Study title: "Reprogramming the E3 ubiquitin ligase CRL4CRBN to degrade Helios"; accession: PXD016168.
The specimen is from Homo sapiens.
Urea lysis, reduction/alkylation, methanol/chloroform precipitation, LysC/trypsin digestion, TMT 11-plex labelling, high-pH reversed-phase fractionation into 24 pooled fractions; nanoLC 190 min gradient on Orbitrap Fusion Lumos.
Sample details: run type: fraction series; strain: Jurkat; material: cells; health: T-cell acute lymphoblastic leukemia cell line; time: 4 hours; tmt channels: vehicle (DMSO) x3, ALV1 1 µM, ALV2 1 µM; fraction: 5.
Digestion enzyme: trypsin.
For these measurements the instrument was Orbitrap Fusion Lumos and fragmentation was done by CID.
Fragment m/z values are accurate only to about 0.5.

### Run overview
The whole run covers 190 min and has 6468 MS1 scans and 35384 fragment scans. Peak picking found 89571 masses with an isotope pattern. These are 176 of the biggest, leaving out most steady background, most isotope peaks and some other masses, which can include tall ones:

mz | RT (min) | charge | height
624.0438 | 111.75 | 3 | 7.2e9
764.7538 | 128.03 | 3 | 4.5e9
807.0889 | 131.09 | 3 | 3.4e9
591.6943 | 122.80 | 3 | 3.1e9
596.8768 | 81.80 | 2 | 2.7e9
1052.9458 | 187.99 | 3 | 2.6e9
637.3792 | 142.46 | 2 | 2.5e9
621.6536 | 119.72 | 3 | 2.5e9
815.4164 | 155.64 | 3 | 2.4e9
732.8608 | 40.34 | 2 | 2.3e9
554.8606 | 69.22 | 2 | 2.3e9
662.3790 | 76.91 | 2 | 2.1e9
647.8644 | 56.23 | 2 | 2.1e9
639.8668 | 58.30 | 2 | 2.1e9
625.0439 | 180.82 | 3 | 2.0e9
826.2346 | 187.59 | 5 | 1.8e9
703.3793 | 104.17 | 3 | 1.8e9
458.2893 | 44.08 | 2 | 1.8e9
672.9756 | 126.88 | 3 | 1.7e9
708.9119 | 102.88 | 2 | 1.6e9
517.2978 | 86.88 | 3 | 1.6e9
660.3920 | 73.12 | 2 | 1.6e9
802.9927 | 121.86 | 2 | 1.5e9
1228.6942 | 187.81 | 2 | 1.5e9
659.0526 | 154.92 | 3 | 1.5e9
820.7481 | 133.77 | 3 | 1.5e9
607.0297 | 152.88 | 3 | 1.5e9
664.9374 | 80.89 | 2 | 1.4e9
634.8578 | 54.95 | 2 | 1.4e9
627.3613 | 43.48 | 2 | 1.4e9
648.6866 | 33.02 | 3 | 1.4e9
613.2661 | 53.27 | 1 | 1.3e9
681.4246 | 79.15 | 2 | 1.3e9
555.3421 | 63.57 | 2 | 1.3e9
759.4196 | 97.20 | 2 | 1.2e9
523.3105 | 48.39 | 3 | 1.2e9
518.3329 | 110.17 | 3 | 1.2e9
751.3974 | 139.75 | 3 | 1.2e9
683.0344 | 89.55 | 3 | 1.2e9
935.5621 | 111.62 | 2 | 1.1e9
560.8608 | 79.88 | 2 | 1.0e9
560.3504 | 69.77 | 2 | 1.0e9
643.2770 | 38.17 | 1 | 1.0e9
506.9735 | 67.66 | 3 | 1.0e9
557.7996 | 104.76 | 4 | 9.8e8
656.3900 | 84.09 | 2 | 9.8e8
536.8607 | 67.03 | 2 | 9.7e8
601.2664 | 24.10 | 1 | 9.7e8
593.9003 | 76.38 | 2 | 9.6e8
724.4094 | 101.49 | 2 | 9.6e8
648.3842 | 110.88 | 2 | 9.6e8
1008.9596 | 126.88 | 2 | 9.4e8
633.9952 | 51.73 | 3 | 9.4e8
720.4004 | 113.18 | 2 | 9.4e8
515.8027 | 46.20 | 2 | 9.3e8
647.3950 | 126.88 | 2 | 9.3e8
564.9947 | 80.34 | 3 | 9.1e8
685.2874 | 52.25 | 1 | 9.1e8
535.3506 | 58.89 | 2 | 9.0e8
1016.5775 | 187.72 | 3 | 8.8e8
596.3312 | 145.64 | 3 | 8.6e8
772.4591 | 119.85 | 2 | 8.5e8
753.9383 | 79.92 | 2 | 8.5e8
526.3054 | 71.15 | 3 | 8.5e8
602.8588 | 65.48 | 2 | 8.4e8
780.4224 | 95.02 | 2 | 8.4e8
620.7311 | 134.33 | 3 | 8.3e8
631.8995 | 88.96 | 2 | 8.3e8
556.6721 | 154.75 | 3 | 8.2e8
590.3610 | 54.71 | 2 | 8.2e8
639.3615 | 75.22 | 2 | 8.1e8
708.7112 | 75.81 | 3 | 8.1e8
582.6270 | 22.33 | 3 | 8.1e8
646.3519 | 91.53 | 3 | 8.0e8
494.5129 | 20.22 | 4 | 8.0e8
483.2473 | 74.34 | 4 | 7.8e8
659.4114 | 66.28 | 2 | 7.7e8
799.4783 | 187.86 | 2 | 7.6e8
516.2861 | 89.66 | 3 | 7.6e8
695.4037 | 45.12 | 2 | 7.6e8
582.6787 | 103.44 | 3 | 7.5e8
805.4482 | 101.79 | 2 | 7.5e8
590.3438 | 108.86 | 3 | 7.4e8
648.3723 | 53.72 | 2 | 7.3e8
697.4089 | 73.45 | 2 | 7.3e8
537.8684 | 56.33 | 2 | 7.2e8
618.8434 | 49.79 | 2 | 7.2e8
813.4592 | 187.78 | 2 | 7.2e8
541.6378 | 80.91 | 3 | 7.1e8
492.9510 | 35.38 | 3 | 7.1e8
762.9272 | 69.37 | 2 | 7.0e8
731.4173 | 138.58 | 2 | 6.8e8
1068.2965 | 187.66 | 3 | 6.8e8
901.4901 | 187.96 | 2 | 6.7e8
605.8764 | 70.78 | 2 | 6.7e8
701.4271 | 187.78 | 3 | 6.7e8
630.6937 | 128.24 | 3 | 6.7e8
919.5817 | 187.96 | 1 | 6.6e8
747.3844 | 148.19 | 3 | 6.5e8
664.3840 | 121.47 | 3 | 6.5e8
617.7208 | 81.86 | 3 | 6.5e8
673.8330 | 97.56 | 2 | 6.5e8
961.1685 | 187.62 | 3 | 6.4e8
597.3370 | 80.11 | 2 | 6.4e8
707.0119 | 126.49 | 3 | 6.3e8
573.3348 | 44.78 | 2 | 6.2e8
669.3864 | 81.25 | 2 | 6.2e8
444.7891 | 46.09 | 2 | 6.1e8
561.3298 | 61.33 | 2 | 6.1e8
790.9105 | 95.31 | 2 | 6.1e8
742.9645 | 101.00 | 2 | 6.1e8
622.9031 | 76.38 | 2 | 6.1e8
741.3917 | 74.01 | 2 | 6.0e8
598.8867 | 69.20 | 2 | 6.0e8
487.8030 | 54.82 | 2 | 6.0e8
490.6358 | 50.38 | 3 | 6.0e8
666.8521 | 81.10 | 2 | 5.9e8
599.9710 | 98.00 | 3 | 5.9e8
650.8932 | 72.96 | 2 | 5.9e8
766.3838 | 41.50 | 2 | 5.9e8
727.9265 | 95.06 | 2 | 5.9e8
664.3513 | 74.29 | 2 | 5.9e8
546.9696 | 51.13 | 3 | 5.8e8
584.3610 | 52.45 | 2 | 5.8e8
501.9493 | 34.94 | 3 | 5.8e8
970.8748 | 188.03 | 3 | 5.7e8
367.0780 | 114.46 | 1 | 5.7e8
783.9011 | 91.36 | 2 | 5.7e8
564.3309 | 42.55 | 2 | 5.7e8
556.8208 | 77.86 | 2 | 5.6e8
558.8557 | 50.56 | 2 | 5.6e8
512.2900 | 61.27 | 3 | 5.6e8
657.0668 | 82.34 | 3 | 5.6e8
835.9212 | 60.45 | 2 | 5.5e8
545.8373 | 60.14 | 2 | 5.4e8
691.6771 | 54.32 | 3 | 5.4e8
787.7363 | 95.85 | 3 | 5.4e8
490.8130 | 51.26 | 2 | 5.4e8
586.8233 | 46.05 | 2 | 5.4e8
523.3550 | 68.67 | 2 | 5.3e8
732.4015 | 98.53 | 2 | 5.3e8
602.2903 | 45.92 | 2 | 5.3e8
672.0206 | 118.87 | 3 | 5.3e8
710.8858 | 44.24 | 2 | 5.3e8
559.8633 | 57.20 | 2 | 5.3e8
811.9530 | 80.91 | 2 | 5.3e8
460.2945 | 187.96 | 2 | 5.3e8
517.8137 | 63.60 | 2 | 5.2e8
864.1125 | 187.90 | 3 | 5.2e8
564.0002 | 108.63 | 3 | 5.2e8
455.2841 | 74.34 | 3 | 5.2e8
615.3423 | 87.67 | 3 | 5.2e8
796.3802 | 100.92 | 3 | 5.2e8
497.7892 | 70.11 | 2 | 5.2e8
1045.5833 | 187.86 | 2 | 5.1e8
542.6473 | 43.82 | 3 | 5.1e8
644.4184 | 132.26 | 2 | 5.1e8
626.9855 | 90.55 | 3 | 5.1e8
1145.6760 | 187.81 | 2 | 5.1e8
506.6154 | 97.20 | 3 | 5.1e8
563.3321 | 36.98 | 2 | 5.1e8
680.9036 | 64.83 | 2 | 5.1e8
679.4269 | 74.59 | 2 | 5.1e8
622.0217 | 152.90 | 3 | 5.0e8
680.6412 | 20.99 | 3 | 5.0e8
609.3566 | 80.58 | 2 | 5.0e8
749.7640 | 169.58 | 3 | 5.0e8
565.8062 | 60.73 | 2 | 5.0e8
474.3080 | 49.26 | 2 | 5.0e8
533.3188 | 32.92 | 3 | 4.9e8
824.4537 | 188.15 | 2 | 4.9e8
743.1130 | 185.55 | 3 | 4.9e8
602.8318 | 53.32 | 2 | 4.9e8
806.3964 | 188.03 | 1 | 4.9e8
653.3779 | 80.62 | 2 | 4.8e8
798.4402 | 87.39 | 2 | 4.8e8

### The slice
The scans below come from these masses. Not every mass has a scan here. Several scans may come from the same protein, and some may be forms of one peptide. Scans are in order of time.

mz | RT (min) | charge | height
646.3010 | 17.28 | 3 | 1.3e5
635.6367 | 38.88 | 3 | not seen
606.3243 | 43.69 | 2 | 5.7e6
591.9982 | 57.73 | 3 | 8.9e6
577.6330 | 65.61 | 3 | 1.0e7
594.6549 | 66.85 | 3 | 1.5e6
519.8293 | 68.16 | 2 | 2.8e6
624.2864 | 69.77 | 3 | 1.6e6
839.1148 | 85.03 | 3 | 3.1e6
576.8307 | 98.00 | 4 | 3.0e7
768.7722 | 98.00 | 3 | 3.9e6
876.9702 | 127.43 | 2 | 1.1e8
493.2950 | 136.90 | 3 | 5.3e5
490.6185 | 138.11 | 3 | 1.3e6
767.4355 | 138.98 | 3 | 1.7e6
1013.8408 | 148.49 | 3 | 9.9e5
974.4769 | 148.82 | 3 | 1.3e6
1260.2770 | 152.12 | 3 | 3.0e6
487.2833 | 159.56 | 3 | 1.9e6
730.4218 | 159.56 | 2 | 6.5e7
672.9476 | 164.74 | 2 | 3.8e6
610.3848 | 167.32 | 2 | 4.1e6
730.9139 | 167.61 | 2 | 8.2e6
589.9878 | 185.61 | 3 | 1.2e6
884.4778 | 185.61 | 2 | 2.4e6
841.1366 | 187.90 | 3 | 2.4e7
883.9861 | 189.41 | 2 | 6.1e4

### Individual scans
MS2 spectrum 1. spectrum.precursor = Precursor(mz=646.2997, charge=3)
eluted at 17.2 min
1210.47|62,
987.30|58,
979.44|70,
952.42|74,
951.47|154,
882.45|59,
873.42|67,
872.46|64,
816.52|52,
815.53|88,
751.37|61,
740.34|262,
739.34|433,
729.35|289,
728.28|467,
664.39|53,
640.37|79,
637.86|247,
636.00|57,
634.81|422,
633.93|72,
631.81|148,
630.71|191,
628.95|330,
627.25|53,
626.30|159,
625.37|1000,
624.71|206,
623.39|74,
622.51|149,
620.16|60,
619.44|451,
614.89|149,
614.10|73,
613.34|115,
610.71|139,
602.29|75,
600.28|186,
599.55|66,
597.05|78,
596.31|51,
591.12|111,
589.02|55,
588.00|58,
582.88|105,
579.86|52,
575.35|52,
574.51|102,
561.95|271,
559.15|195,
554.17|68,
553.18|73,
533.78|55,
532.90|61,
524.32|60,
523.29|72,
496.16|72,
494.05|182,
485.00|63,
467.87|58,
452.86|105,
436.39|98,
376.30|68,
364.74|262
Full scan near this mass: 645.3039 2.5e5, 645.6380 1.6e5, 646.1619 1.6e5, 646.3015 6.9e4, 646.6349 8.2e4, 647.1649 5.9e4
Interpretation: (+229.16)-M(+15.99)FTNPDNGSPAM(+15.99)THR [almost certain]
From: Electrogenic sodium bicarbonate cotransporter 1 (SLC4A4, Q9Y6R1)
Explained peaks:
y6: 728.28
y6^2: 364.74
y7: 815.53
y8: 872.46
y9^2: 494.05
b3: 625.37
b4: 739.34
b6: 951.47
b8^2: 561.95
y5-H2O: 613.34
b3 M+1: 626.30
y6 M+1: 729.35
b4 M+1: 740.34
y7 M+1: 816.52
b6 M+1: 952.42

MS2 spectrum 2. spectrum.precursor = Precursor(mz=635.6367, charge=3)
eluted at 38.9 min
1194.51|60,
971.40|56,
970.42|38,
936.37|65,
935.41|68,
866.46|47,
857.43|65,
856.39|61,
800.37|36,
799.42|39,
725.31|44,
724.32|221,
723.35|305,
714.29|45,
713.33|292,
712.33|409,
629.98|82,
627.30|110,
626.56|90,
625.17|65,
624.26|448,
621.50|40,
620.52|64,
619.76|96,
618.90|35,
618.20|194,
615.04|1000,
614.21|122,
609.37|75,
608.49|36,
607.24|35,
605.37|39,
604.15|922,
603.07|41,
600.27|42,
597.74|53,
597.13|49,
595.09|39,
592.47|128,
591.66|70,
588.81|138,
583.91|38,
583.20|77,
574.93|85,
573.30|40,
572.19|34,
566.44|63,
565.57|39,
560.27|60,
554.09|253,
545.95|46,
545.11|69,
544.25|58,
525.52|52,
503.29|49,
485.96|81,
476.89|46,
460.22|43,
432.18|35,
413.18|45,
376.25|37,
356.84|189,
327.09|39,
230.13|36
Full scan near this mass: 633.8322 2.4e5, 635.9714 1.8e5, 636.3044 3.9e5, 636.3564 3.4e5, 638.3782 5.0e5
Interpretation: (+229.16)-MFTNPDNGSPAMTHR [almost certain]
From: Electrogenic sodium bicarbonate cotransporter 1 (SLC4A4, Q9Y6R1)
Explained peaks:
y3: 413.18
y4: 544.25
y6: 712.33
y7: 799.42
y8: 856.39
y9: 970.42
y9^2: 485.96
y11^2: 591.66
b3: 609.37
b4: 723.35
b6: 935.41
b8^2: 554.09
parent-H2O^3: 629.98

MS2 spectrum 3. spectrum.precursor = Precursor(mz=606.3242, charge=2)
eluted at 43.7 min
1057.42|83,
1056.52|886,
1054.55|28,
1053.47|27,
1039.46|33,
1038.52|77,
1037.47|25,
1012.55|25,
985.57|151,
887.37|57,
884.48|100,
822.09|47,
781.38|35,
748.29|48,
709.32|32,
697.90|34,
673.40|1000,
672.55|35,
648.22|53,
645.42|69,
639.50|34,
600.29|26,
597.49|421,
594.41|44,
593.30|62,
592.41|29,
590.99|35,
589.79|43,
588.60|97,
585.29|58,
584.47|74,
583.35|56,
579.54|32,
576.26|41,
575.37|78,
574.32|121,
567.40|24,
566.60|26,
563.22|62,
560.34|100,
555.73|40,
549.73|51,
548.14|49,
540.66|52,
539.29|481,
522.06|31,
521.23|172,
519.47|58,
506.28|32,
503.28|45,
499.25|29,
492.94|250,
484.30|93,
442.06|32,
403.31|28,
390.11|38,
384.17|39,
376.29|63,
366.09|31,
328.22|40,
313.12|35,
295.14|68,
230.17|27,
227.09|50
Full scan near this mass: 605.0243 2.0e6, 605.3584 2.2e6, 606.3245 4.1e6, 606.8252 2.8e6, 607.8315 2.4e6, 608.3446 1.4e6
Interpretation: (+229.16)-C(+57.02)LGIPNTAH [almost certain]
From: Splicing factor 3A subunit 3 (SF3A3, Q12874)
Explained peaks:
y2: 227.09
y3: 328.22
y5: 539.29
y7: 709.32
b2: 503.28
b3: 560.34
b4: 673.40
b6: 884.48
b7: 985.57
b8: 1056.52
y5-H2O: 521.23
b8-H2O: 1038.52
a4: 645.42
parent-H2O^2: 597.49
y5-H2O M+1: 522.06
b8 M+1: 1057.42

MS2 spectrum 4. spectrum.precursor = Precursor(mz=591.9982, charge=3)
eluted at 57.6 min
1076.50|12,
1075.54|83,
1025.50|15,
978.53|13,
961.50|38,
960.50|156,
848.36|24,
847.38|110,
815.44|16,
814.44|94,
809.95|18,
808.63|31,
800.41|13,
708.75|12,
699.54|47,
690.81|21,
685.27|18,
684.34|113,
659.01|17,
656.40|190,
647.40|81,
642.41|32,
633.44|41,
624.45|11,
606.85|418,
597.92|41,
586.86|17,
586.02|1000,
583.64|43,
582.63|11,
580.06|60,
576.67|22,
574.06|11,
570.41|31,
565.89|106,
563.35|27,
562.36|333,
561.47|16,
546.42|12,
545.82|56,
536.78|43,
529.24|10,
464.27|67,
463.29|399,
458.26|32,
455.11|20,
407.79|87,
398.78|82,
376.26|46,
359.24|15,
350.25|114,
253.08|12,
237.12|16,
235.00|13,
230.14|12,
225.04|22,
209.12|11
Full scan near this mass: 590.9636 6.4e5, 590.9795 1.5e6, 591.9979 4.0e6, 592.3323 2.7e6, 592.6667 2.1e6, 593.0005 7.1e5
Interpretation: (+229.16)-EVPEYLN(+0.98)HVSK(+229.16) [almost certain]
From: Cullin-4A (CUL4A, Q13619)
Explained peaks:
y1: 376.26
y2: 463.29
y3: 562.36
y4^2: 350.25
y5: 814.44
y5^2: 407.79
y7^2: 545.82
b2: 458.26
b4: 684.34
b5: 847.38
b6: 960.50
b7: 1075.54
b8^2: 606.85
y5-H2O^2: 398.78
y7-H2O^2: 536.78
b8-H2O^2: 597.92
b9-H2O^2: 647.40
b10-H2O^2: 690.81
b9^2 or a4: 656.40
parent-H2O^3: 586.02
y3 M+1: 563.35
b4 M+1: 685.27
y5 M+1: 815.44
b5 M+1: 848.36
b6 M+1: 961.50
b7 M+1: 1076.50

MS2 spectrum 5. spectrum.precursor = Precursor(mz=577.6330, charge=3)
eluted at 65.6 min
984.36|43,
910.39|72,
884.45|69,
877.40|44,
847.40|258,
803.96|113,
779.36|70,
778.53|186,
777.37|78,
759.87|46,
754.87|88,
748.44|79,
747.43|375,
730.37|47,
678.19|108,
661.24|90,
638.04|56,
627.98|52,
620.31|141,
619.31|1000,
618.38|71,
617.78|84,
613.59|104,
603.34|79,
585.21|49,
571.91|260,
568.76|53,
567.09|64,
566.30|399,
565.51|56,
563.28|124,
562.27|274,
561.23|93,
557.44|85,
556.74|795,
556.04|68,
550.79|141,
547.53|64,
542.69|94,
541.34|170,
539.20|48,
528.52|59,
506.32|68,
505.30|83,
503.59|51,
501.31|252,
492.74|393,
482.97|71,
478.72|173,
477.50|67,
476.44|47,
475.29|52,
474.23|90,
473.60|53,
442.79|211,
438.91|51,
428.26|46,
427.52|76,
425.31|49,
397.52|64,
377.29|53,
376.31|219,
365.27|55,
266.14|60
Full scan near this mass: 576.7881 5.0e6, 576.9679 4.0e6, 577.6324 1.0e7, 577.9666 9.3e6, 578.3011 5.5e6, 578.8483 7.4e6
Interpretation: (+229.16)-TAGDSWHQPSLFR [more likely than not]
From: Vasculin-like protein 1 (GPBP1L1, Q9HC44), if the peptide is right
Explained peaks:
y5: 619.31
y6: 747.43
y7: 884.45
y7^2: 442.79
b5: 661.24
b6: 847.40
b7: 984.36
b7^2: 492.74
b8^2: 556.74
y4-NH3: 505.30
parent-H2O^3: 571.91
y5 M+1: 620.31
y6 M+1: 748.44

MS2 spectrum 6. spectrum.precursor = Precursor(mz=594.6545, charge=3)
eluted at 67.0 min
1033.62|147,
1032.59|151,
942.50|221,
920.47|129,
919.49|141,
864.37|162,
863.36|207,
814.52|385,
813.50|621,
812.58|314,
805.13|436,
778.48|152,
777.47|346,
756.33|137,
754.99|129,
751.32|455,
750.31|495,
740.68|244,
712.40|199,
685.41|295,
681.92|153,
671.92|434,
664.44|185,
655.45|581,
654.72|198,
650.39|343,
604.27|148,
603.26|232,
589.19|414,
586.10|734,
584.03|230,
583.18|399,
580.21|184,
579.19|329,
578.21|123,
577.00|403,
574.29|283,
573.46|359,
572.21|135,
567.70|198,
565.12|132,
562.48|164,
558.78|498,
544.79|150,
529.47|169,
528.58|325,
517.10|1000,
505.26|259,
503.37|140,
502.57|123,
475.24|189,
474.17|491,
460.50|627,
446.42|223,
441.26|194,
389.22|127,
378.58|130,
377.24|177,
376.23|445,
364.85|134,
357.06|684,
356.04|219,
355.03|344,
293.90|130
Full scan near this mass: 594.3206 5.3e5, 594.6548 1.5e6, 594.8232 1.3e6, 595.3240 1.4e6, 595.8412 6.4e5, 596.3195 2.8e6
Interpretation: (+229.16)-RAEGLYLFENGQR [almost certain]
From: C-type lectin domain family 11 member A (CLEC11A, Q9Y240)
Explained peaks:
y4: 474.17
y5: 603.26
y6: 750.31
y7: 863.36
b3^2: 293.90
b5: 756.33
b5^2: 378.58
b6: 919.49
b6^2: 460.50
b7: 1032.59
b7^2: 517.10
b11^2: 740.68
y4 M+1: 475.24

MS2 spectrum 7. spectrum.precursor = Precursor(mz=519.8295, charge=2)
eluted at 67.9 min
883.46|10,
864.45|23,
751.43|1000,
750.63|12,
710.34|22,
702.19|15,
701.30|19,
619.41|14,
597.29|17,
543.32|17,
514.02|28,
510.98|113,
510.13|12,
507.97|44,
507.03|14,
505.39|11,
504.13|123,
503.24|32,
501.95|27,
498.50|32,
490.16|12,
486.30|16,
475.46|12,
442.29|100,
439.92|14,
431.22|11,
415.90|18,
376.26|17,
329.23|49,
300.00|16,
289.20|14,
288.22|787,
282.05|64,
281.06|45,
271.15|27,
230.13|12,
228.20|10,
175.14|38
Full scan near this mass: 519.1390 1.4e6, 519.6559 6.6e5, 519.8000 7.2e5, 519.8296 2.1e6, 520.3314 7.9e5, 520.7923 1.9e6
Interpretation: (+229.16)-VLPPDIR [about even]
From: tRNA pseudouridine(38/39) synthase (PUS3, Q9BZE2), if the peptide is right
Explained peaks:
y1: 175.14
y2: 288.22
y6: 710.34
b1: 329.23
b2: 442.29
b5: 751.43
b6: 864.45
y2-NH3: 271.15
parent-H2O^2: 510.98

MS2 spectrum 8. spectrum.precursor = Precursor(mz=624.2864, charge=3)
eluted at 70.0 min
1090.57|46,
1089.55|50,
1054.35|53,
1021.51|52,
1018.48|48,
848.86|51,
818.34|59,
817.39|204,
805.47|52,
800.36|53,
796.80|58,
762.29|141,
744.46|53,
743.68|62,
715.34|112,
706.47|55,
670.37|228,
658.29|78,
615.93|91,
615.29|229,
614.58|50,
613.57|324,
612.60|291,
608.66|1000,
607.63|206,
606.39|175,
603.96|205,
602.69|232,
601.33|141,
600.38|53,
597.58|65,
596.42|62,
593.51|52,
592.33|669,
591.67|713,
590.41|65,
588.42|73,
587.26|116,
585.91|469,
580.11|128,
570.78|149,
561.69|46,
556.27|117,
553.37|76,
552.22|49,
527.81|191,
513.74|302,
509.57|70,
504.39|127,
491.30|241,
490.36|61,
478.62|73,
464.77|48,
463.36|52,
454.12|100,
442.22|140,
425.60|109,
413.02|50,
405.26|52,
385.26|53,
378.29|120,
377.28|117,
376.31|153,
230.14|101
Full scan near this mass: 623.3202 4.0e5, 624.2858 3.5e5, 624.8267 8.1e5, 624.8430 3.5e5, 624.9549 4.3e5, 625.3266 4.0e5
Interpretation: (+229.16)-HNSS(+79.97)DGFFNNGPLR [about even]; or (+229.16)-HNS(+79.97)SDGFFNNGPLR [about even]
The fragments leave the site open.
From: Vasculin-like protein 1 (GPBP1L1, Q9HC44)
Explained peaks (first sequence):
y3: 385.26
y4: 442.22
y5: 556.27
y6: 670.37
y7: 817.39
y9: 1021.51
b5^2: 425.60
b6^2: 454.12
b7: 1054.35
b7^2: 527.81
b8^2: 601.33
b9^2: 658.29
b10^2: 715.34
b13^2: 848.86
b6-H3PO4^2: 405.26
b7-H3PO4^2: 478.62
b8-H3PO4^2: 552.22
parent-H3PO4^3: 591.67
y7 M+1: 818.34

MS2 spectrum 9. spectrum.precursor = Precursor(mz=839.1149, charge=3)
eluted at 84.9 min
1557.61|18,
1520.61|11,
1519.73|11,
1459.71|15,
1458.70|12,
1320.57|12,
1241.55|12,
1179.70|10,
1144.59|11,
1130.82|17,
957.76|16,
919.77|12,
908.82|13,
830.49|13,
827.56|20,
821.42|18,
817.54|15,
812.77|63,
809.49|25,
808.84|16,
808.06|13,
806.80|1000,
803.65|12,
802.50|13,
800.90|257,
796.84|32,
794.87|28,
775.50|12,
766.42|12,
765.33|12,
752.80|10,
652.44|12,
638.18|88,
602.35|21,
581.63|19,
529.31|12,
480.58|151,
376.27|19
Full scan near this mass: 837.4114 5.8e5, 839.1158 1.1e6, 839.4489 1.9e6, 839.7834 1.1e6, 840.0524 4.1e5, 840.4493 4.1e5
Interpretation: (+229.16)-NLTS(+79.97)SSLNDISDK(+229.16)PEK(+229.16) [less likely]; or (+229.16)-NLTSS(+79.97)SLNDISDK(+229.16)PEK(+229.16) [less likely]; or (+229.16)-NLTSSS(+79.97)LNDISDK(+229.16)PEK(+229.16) [less likely]; or (+229.16)-NLT(+79.97)SSSLNDISDK(+229.16)PEK(+229.16) [less likely]
The fragments leave the site open.
From: Electrogenic sodium bicarbonate cotransporter 1 (SLC4A4, Q9Y6R1)
Explained peaks (first sequence):
y3: 602.35
y4^2: 480.58
y7^2: 638.18
y10-NH3^2: 800.90
b12-H3PO4: 1458.70
parent-H3PO4^3: 806.80

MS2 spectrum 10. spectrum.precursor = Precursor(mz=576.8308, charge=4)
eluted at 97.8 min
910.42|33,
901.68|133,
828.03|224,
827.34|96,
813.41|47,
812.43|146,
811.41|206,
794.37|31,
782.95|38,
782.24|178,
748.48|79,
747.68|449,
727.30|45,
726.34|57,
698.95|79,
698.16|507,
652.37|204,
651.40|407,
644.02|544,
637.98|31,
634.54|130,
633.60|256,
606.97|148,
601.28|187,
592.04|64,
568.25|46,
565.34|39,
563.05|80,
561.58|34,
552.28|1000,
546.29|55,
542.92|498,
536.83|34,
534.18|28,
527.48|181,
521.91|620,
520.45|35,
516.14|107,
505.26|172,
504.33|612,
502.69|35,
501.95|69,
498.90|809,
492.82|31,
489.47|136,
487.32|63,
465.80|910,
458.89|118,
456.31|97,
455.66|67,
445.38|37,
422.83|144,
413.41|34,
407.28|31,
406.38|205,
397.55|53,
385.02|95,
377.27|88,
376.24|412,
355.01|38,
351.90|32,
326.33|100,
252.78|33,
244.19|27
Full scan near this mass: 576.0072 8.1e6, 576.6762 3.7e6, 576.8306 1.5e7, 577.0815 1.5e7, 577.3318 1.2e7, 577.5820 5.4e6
Interpretation: (+229.16)-DK(+229.16)VDHVIEVC(+57.02)FQK(+229.16) [almost certain]
From: Cullin-4A (CUL4A, Q13619)
Explained peaks:
y1: 376.24
y2: 504.33
y3: 651.40
y3^2: 326.33
y4: 811.41
y4^2: 406.38
y5: 910.42
y6^2: 520.45
b4^2: 458.89
b5^2: 527.48
b6^3: 385.02
b7^2: 633.60
b7^3: 422.83
b8^2: 698.16
b8^3: 465.80
b9^2: 747.68
b9^3: 498.90
b10^2: 827.34
b10^3: 552.28
b11^3: 601.28
b12^3: 644.02
y2-NH3: 487.32
y4-NH3: 794.37
y1 M+1: 377.27
y2 M+1: 505.26
y3 M+1: 652.37

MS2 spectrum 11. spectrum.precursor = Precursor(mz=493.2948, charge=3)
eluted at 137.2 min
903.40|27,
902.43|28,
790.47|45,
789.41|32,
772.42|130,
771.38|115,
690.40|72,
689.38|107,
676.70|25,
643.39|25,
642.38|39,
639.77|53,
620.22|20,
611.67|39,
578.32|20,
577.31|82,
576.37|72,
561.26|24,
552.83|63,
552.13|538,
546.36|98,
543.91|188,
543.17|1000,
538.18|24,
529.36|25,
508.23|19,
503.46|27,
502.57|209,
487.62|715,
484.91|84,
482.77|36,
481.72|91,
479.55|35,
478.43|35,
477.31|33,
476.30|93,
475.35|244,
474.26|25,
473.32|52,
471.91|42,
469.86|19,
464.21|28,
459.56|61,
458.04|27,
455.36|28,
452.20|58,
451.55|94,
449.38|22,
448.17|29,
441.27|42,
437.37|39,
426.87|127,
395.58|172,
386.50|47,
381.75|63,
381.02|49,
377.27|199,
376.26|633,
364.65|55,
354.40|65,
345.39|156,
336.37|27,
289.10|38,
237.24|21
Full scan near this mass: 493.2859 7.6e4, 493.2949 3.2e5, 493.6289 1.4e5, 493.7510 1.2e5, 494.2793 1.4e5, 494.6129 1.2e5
Interpretation: (+229.16)-ADILEMTVK(+229.16) [more likely than not]
From: Transcription factor HES-1 (HES1, Q14469), if the peptide is right
Explained peaks:
y1: 376.26
y2: 475.35
y3: 576.37
y4^2: 354.40
b3: 529.36
b4: 642.38
b5: 771.38
b6: 902.43
b6^2: 451.55
b7^2: 502.57
b8^2: 552.13
y4-H2O: 689.38
y4-H2O^2: 345.39
b8-H2O^2: 543.17
parent-H2O^3: 487.62
y1 M+1: 377.27
y2 M+1: 476.30

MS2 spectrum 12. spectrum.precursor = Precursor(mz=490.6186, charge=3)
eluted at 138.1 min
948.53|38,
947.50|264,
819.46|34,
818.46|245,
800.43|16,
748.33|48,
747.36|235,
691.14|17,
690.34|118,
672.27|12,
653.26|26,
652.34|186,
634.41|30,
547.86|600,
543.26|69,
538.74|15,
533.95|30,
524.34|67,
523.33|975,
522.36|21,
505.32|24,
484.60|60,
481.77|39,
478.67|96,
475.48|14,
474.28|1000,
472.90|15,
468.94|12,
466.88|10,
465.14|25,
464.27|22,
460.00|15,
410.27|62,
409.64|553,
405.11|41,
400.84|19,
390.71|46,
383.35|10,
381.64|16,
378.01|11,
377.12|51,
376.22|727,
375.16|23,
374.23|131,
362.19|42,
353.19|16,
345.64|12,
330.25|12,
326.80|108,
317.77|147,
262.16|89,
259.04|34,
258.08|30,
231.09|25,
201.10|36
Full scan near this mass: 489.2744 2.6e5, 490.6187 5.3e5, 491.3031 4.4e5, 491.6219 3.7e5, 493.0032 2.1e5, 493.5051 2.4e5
Interpretation: (+229.16)-LAEFGAEFK(+229.16) [almost certain]
From: Bis(monoacylglycero)phosphate synthase CLN5 (CLN5, O75503)
Explained peaks:
y1: 376.22
y2: 523.33
y2^2: 262.16
y3: 652.34
y3^2: 326.80
y4^2: 362.19
y5^2: 390.71
y6^2: 464.27
b3: 543.26
b4: 690.34
b5: 747.36
b5^2: 374.23
b6: 818.46
b6^2: 409.64
b7: 947.50
b7^2: 474.28
b8^2: 547.86
y2-H2O: 505.32
y3-H2O: 634.41
parent-H2O^3: 484.60
y1 M+1: 377.12
y2 M+1: 524.34
y3 M+1: 653.26
b4 M+1: 691.14
b5 M+1: 748.33
b6 M+1: 819.46
b7 M+1: 948.53

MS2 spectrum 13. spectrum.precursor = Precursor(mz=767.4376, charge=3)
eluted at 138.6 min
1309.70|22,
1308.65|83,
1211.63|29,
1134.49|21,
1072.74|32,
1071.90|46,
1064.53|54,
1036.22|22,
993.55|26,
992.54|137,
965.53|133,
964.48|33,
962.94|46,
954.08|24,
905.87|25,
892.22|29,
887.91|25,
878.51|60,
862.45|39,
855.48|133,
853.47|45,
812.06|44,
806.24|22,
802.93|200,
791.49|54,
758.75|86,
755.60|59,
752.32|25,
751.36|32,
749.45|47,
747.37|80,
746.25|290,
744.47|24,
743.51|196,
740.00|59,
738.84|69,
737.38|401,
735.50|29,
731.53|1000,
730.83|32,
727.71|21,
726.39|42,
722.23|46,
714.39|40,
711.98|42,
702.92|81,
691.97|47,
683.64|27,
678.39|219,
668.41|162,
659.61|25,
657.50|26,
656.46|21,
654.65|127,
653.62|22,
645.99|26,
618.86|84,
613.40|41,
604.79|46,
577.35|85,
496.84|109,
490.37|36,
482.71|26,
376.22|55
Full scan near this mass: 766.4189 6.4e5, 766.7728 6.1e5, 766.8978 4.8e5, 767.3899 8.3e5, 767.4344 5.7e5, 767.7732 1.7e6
Interpretation: (+229.16)-AAQLLEHPFVSSITSNK(+229.16) [almost certain]
From: Serine/threonine-protein kinase 10 (STK10, O94804)
Explained peaks:
y1: 376.22
y2: 490.37
y3: 577.35
y4: 678.39
y5: 791.49
y6: 878.51
y7: 965.53
y8: 1064.53
y9: 1211.63
y10: 1308.65
y10^2: 654.65
b4: 613.40
b5: 726.39
b6: 855.48
b7: 992.54
b7^2: 496.84
b9^2: 618.86
b10^2: 668.41
b11^2: 711.98
b13^2: 812.06
b14^2: 862.45
b11-H2O^2: 702.92
b12-H2O^2: 746.25
b13-H2O^2: 802.93
b7 M+1: 993.55
y10 M+1: 1309.70

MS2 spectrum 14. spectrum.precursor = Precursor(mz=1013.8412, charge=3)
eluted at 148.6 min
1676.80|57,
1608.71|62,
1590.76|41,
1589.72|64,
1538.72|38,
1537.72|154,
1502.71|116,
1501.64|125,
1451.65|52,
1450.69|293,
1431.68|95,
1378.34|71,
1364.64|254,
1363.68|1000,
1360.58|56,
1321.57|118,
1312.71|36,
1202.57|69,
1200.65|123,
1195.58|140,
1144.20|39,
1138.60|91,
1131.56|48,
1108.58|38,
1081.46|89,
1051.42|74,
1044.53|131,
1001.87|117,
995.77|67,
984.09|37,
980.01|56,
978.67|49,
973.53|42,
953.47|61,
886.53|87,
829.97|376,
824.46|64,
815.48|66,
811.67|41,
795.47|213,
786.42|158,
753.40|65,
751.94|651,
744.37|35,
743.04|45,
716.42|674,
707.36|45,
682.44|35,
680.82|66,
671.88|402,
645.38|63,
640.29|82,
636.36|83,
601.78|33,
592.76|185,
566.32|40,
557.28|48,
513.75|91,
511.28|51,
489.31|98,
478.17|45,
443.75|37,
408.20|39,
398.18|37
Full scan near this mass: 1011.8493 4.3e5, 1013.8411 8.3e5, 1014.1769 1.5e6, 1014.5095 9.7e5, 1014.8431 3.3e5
Interpretation: (+229.16)-STAPSAAASASASAAASSPAGGGAEALELLEH [almost certain]
From: Transcription intermediary factor 1-beta (TRIM28, Q13263)
Explained peaks:
y3: 398.18
y4: 511.28
y5: 640.29
y6: 753.40
y7: 824.46
y8: 953.47
y10: 1081.46
y11: 1138.60
y12: 1195.58
y14: 1363.68
y14^2: 682.44
y15: 1450.69
y16: 1537.72
y17: 1608.71
b3: 489.31
b6: 744.37
b7: 815.48
b8: 886.53
b9: 973.53
b10: 1044.53
b11: 1131.56
b12: 1202.57
b14: 1360.58
b15: 1431.68
b16^2: 751.94
b17: 1589.72
b17^2: 795.47
b18: 1676.80
b22^2: 980.01
b25^2: 1108.58
b26^2: 1144.20
b27^2: 1200.65
b29^2: 1321.57
b30^2: 1378.34
b16-H2O^2: 743.04
b17-H2O^2: 786.42
b18-H2O^2: 829.97
b29-H2O^2: 1312.71
a6 or b15^2: 716.42
y14 M+1: 1364.64
y15 M+1: 1451.65
y16 M+1: 1538.72

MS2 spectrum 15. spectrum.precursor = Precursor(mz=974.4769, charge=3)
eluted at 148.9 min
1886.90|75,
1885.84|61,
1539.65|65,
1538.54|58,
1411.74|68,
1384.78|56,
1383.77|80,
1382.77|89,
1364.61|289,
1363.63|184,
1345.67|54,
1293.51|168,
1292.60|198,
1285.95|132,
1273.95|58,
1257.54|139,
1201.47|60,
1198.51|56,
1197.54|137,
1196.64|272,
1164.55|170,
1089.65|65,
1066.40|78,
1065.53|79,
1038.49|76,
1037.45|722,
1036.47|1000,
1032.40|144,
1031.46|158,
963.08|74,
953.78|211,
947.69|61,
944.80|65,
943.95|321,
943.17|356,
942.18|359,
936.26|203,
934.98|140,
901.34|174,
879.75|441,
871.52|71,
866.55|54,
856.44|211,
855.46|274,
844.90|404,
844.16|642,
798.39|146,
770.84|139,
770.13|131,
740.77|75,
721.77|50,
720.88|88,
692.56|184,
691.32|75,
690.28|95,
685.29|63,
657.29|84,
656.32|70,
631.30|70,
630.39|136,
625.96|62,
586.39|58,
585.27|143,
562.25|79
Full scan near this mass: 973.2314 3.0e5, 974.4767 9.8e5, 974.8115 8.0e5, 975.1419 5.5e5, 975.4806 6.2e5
Interpretation: none found

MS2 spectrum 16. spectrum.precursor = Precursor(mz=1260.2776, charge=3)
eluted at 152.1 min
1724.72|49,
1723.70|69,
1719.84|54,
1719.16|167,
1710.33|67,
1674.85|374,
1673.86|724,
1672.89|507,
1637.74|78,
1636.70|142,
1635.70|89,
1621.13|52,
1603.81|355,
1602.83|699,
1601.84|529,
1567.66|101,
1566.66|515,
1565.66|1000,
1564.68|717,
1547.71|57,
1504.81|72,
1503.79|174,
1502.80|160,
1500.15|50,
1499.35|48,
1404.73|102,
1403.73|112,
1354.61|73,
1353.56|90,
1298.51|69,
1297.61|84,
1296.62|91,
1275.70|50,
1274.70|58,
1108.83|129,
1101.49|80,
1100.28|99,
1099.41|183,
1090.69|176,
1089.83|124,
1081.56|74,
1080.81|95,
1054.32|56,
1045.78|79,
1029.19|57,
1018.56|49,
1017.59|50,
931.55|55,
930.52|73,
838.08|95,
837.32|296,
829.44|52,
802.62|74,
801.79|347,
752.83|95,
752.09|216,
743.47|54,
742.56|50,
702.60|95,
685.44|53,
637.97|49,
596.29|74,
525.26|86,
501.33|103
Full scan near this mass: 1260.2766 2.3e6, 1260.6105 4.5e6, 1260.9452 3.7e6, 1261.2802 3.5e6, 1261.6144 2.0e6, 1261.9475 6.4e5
Interpretation: (+229.16)-LASPSGSTSSGLEVVAPEGTSAPGGGPGTLDDSATIC(+47.98)R [less likely]
From: Transcription intermediary factor 1-beta (TRIM28, Q13263), if the peptide is right
Explained peaks:
y12: 1296.62
y13: 1353.56
y16: 1564.68
y17: 1635.70
y23^2: 1089.83
y37^2: 1719.16
b3: 501.33
b5: 685.44
b6: 742.56
b7: 829.44
b8: 930.52
b9: 1017.59
b12: 1274.70
b13: 1403.73
b13^2: 702.60
b14: 1502.80
b14^2: 752.09
b15: 1601.84
b16: 1672.89
b20^2: 1029.19
b8 M+1: 931.55
b12 M+1: 1275.70
y12 M+1: 1297.61
y13 M+1: 1354.61
b13 M+1: 1404.73
b14 M+1: 1503.79

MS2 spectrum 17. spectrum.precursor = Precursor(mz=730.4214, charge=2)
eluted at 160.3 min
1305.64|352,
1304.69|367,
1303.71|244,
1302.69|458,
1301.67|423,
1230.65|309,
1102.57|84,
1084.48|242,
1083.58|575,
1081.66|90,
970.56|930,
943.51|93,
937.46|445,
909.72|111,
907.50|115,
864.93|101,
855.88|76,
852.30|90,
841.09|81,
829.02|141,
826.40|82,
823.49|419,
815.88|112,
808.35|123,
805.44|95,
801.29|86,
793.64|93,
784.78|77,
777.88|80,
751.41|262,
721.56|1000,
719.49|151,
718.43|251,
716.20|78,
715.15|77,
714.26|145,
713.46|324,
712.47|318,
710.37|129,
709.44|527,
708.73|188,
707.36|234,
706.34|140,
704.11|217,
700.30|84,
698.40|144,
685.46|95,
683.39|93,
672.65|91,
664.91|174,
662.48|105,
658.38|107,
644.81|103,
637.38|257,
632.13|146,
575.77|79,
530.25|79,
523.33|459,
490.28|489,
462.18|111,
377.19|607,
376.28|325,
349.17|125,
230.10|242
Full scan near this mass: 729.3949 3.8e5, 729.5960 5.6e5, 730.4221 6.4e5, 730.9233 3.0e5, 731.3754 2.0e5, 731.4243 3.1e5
Interpretation: (+229.16)-FIFNGEFK(+229.16) [almost certain]
From: Cullin-4A (CUL4A, Q13619)
Explained peaks:
y1: 376.28
y2: 523.33
y4: 709.44
y5: 823.49
y6: 970.56
y7: 1083.58
b1: 377.19
b2: 490.28
b3: 637.38
b4: 751.41
b5: 808.35
b6: 937.46
y5-H2O: 805.44
a1: 349.17
a2: 462.18
parent-H2O^2: 721.56
y4 M+1: 710.37

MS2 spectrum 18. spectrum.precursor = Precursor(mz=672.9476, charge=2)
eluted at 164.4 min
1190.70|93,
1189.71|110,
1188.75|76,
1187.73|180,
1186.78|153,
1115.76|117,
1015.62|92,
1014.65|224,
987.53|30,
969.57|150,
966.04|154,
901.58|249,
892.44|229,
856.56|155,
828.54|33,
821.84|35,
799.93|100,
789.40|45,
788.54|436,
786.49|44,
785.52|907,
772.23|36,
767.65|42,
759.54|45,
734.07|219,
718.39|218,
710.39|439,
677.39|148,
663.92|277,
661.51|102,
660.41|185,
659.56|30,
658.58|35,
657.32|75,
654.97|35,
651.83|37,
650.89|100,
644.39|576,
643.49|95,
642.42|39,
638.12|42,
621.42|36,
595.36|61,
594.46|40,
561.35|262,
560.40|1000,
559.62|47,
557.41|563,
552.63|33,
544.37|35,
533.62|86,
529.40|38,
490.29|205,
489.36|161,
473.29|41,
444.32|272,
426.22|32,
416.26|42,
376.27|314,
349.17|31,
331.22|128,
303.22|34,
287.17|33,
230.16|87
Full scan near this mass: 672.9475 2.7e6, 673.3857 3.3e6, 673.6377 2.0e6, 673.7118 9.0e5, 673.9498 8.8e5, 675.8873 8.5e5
Interpretation: (+229.16)-TLILDALK(+229.16) [almost certain]
From: Transcription factor HES-1 (HES1, Q14469)
Explained peaks:
y1: 376.27
y2: 489.36
y3: 560.40
y5: 788.54
y6: 901.58
y7: 1014.65
b1: 331.22
b2: 444.32
b3: 557.41
b5: 785.52
b6: 856.56
b7: 969.57
y4-H2O: 657.32
b2-H2O: 426.22
a1: 303.22
a2: 416.26
a3: 529.40
a4: 642.42
a6: 828.54
parent-H2O^2: 663.92
y3 M+1: 561.35
b5 M+1: 786.49
y5 M+1: 789.40
y7 M+1: 1015.62

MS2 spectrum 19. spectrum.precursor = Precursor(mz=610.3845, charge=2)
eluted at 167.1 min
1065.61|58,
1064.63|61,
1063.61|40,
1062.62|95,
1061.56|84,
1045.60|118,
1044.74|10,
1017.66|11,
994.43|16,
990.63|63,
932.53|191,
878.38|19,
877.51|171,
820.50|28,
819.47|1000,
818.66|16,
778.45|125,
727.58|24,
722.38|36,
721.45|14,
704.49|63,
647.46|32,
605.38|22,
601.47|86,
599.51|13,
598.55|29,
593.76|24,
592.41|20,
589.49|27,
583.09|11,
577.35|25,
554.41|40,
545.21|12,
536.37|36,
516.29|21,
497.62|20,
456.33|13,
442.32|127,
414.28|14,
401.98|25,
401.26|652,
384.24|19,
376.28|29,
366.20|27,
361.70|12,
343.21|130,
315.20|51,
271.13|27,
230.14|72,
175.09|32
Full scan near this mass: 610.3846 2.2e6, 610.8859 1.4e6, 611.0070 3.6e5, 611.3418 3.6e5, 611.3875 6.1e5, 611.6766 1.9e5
Interpretation: (+229.16)-LVYVDLLR [almost certain]
From: BCL-6 corepressor (BCOR, Q6W2J9)
Explained peaks:
y1: 175.09
y3: 401.26
y4: 516.29
y6: 778.45
y7: 877.51
b1: 343.21
b2: 442.32
b3: 605.38
b4: 704.49
b5: 819.47
b6: 932.53
b7: 1045.60
y2-NH3: 271.13
a1: 315.20
a2: 414.28
a3: 577.35
parent-H2O^2: 601.47
b5 M+1: 820.50
y7 M+1: 878.38

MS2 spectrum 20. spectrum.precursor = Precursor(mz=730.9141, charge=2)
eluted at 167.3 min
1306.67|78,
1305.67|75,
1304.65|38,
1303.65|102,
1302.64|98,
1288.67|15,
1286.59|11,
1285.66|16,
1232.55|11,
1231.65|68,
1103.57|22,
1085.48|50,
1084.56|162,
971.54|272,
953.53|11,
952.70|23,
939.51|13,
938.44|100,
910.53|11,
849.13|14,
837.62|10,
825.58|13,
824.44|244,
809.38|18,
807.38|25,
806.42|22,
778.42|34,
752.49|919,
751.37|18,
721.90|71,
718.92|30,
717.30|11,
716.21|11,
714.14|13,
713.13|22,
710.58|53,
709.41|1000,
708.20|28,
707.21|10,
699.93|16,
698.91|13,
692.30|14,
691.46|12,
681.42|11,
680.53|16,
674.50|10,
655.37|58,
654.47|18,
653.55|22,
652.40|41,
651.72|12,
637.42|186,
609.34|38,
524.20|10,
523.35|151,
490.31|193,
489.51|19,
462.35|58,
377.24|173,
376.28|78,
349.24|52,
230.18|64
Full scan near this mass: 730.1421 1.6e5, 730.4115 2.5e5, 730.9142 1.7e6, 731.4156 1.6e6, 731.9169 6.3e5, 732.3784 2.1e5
Against scan 17, this peptide measures about 0.99 Da heavier. Recurring here: scan 17's b1, b2, b3, y1, y2 and y4.
Interpretation: (+229.16)-FIFN(+0.98)GEFK(+229.16) [almost certain]
From: Cullin-4A (CUL4A, Q13619)
Explained peaks:
y1: 376.28
y2: 523.35
y3: 652.40
y4: 709.41
y5: 824.44
y6: 971.54
y7: 1084.56
b1: 377.24
b2: 490.31
b3: 637.42
b4: 752.49
b6: 938.44
y5-H2O: 806.42
y5-NH3: 807.38
a1: 349.24
a2: 462.35
a3: 609.34
parent-H2O^2: 721.90
y2 M+1: 524.20
y3 M+1: 653.55
y4 M+1: 710.58
y5 M+1: 825.58
b6 M+1: 939.51

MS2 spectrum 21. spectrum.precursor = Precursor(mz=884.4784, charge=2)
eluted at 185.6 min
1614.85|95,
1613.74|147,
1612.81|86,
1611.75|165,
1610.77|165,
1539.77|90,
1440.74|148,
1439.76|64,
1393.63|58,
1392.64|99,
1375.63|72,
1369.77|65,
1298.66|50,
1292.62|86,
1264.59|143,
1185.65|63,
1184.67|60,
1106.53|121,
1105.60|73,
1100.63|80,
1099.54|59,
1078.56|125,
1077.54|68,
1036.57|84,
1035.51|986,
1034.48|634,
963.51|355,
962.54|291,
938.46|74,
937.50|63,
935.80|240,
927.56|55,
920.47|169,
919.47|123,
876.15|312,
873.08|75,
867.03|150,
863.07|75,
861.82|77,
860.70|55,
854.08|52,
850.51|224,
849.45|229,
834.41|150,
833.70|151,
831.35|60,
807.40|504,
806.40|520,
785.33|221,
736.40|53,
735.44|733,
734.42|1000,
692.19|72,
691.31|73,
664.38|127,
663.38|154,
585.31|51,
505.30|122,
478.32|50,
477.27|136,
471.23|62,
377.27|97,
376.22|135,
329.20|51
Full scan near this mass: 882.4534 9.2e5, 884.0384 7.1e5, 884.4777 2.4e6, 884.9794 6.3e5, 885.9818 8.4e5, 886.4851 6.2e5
Interpretation: (+229.16)-FQWDLN(+0.98)AWTK(+229.16) [almost certain]
From: Transcription intermediary factor 1-beta (TRIM28, Q13263)
Explained peaks:
y1: 376.22
y4: 734.42
y5: 849.45
y6: 962.54
b2: 505.30
b3: 691.31
b4: 806.40
b5: 919.47
b6: 1034.48
b7: 1105.60
b9: 1392.64
y5-H2O: 831.35
b9-NH3: 1375.63
y2 or a2: 477.27
y3 or a3: 663.38
b9 M+1: 1393.63

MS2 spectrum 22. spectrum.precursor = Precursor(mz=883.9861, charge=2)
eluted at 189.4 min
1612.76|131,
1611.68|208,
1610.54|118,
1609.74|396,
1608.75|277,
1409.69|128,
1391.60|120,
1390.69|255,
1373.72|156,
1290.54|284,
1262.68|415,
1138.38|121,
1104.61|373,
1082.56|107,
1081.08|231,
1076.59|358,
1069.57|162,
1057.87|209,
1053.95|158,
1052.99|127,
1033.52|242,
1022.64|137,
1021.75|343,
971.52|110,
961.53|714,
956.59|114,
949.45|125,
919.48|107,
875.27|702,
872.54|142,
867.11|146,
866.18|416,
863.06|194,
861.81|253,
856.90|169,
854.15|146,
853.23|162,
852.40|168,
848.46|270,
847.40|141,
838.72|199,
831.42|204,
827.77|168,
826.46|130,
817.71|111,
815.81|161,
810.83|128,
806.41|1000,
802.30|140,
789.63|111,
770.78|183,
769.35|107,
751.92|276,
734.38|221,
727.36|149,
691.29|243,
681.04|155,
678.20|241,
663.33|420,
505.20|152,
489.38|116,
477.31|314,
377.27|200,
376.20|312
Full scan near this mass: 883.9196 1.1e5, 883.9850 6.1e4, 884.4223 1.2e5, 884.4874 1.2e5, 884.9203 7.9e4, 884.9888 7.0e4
Against scan 21, the neutral mass is about 0.98 Da lighter. The peaks in common include scan 21's b2, b3, b4, b5, y1 and y4.
Interpretation: (+229.16)-FQWDLNAWTK(+229.16) [almost certain]
From: Transcription intermediary factor 1-beta (TRIM28, Q13263)
Explained peaks:
y1: 376.20
y4: 734.38
y5: 848.46
y6: 961.53
y7: 1076.59
y8: 1262.68
y9: 1390.69
b2: 505.20
b3: 691.29
b4: 806.41
b5: 919.48
b6: 1033.52
b7: 1104.61
b8: 1290.54
y5-NH3: 831.42
y2 or a2: 477.31
y3 or a3: 663.33
y9-NH3 or b9-H2O: 1373.72
parent-H2O^2: 875.27

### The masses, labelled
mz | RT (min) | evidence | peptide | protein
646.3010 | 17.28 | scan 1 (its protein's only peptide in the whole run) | (+229.16)-M(+15.99)FTNPDNGSPAM(+15.99)THR | SLC4A4 (rests on one peptide)
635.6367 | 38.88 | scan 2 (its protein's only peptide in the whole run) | (+229.16)-MFTNPDNGSPAMTHR | SLC4A4 (rests on one peptide)
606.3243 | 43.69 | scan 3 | (+229.16)-C(+57.02)LGIPNTAH | SF3A3
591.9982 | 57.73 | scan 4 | (+229.16)-EVPEYLN(+0.98)HVSK(+229.16) | CUL4A
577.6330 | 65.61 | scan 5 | (+229.16)-TAGDSWHQPSLFR (uncertain) | GPBP1L1, if the peptide is right
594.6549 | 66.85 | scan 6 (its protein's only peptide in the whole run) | (+229.16)-RAEGLYLFENGQR | CLEC11A (rests on one peptide)
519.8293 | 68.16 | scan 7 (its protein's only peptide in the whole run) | (+229.16)-VLPPDIR (only a guess) | PUS3, if the peptide is right (rests on one peptide)
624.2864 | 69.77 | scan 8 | (+229.16)-HNSS(+79.97)DGFFNNGPLR (site uncertain) | GPBP1L1
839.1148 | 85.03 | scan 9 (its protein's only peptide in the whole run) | (+229.16)-NLTS(+79.97)SSLNDISDK(+229.16)PEK(+229.16) (site uncertain) | SLC4A4 (rests on one peptide)
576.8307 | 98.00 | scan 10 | (+229.16)-DK(+229.16)VDHVIEVC(+57.02)FQK(+229.16) | CUL4A
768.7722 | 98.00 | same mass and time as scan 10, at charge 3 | (+229.16)-DK(+229.16)VDHVIEVC(+57.02)FQK(+229.16) | CUL4A
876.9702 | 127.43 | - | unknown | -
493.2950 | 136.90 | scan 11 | (+229.16)-ADILEMTVK(+229.16) (uncertain) | HES1, if the peptide is right
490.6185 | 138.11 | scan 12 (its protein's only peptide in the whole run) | (+229.16)-LAEFGAEFK(+229.16) | CLN5 (rests on one peptide)
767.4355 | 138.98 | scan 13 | (+229.16)-AAQLLEHPFVSSITSNK(+229.16) | STK10
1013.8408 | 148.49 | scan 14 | (+229.16)-STAPSAAASASASAAASSPAGGGAEALELLEH | TRIM28
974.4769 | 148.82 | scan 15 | unknown | -
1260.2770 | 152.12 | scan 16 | (+229.16)-LASPSGSTSSGLEVVAPEGTSAPGGGPGTLDDSATIC(+47.98)R (only a guess) | TRIM28, if the peptide is right
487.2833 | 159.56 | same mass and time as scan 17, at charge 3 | (+229.16)-FIFNGEFK(+229.16) | CUL4A
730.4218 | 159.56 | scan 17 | (+229.16)-FIFNGEFK(+229.16) | CUL4A
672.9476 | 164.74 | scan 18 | (+229.16)-TLILDALK(+229.16) | HES1
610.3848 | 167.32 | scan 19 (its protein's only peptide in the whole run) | (+229.16)-LVYVDLLR | BCOR (rests on one peptide)
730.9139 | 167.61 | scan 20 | (+229.16)-FIFN(+0.98)GEFK(+229.16) | CUL4A
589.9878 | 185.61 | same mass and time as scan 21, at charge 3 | (+229.16)-FQWDLN(+0.98)AWTK(+229.16) | TRIM28
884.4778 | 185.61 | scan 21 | (+229.16)-FQWDLN(+0.98)AWTK(+229.16) | TRIM28
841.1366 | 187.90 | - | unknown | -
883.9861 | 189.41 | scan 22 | (+229.16)-FQWDLNAWTK(+229.16) | TRIM28

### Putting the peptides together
- Scans 1, 2 and 9: 2 peptides of Electrogenic sodium bicarbonate cotransporter 1 (SLC4A4, Q9Y6R1). These scans cover residues 237-267 of its 1079 residues.
- Scans 4, 10, 17 and 20: 3 peptides of Cullin-4A (CUL4A, Q13619). These scans cover residues 255-265, 370-382 and 654-661 of its 759 residues.
- Scans 14, 21 and 22: 2 peptides of Transcription intermediary factor 1-beta (TRIM28, Q13263). These scans cover residues 33-64 and 391-400 of its 835 residues. Scan 16 may belong here too.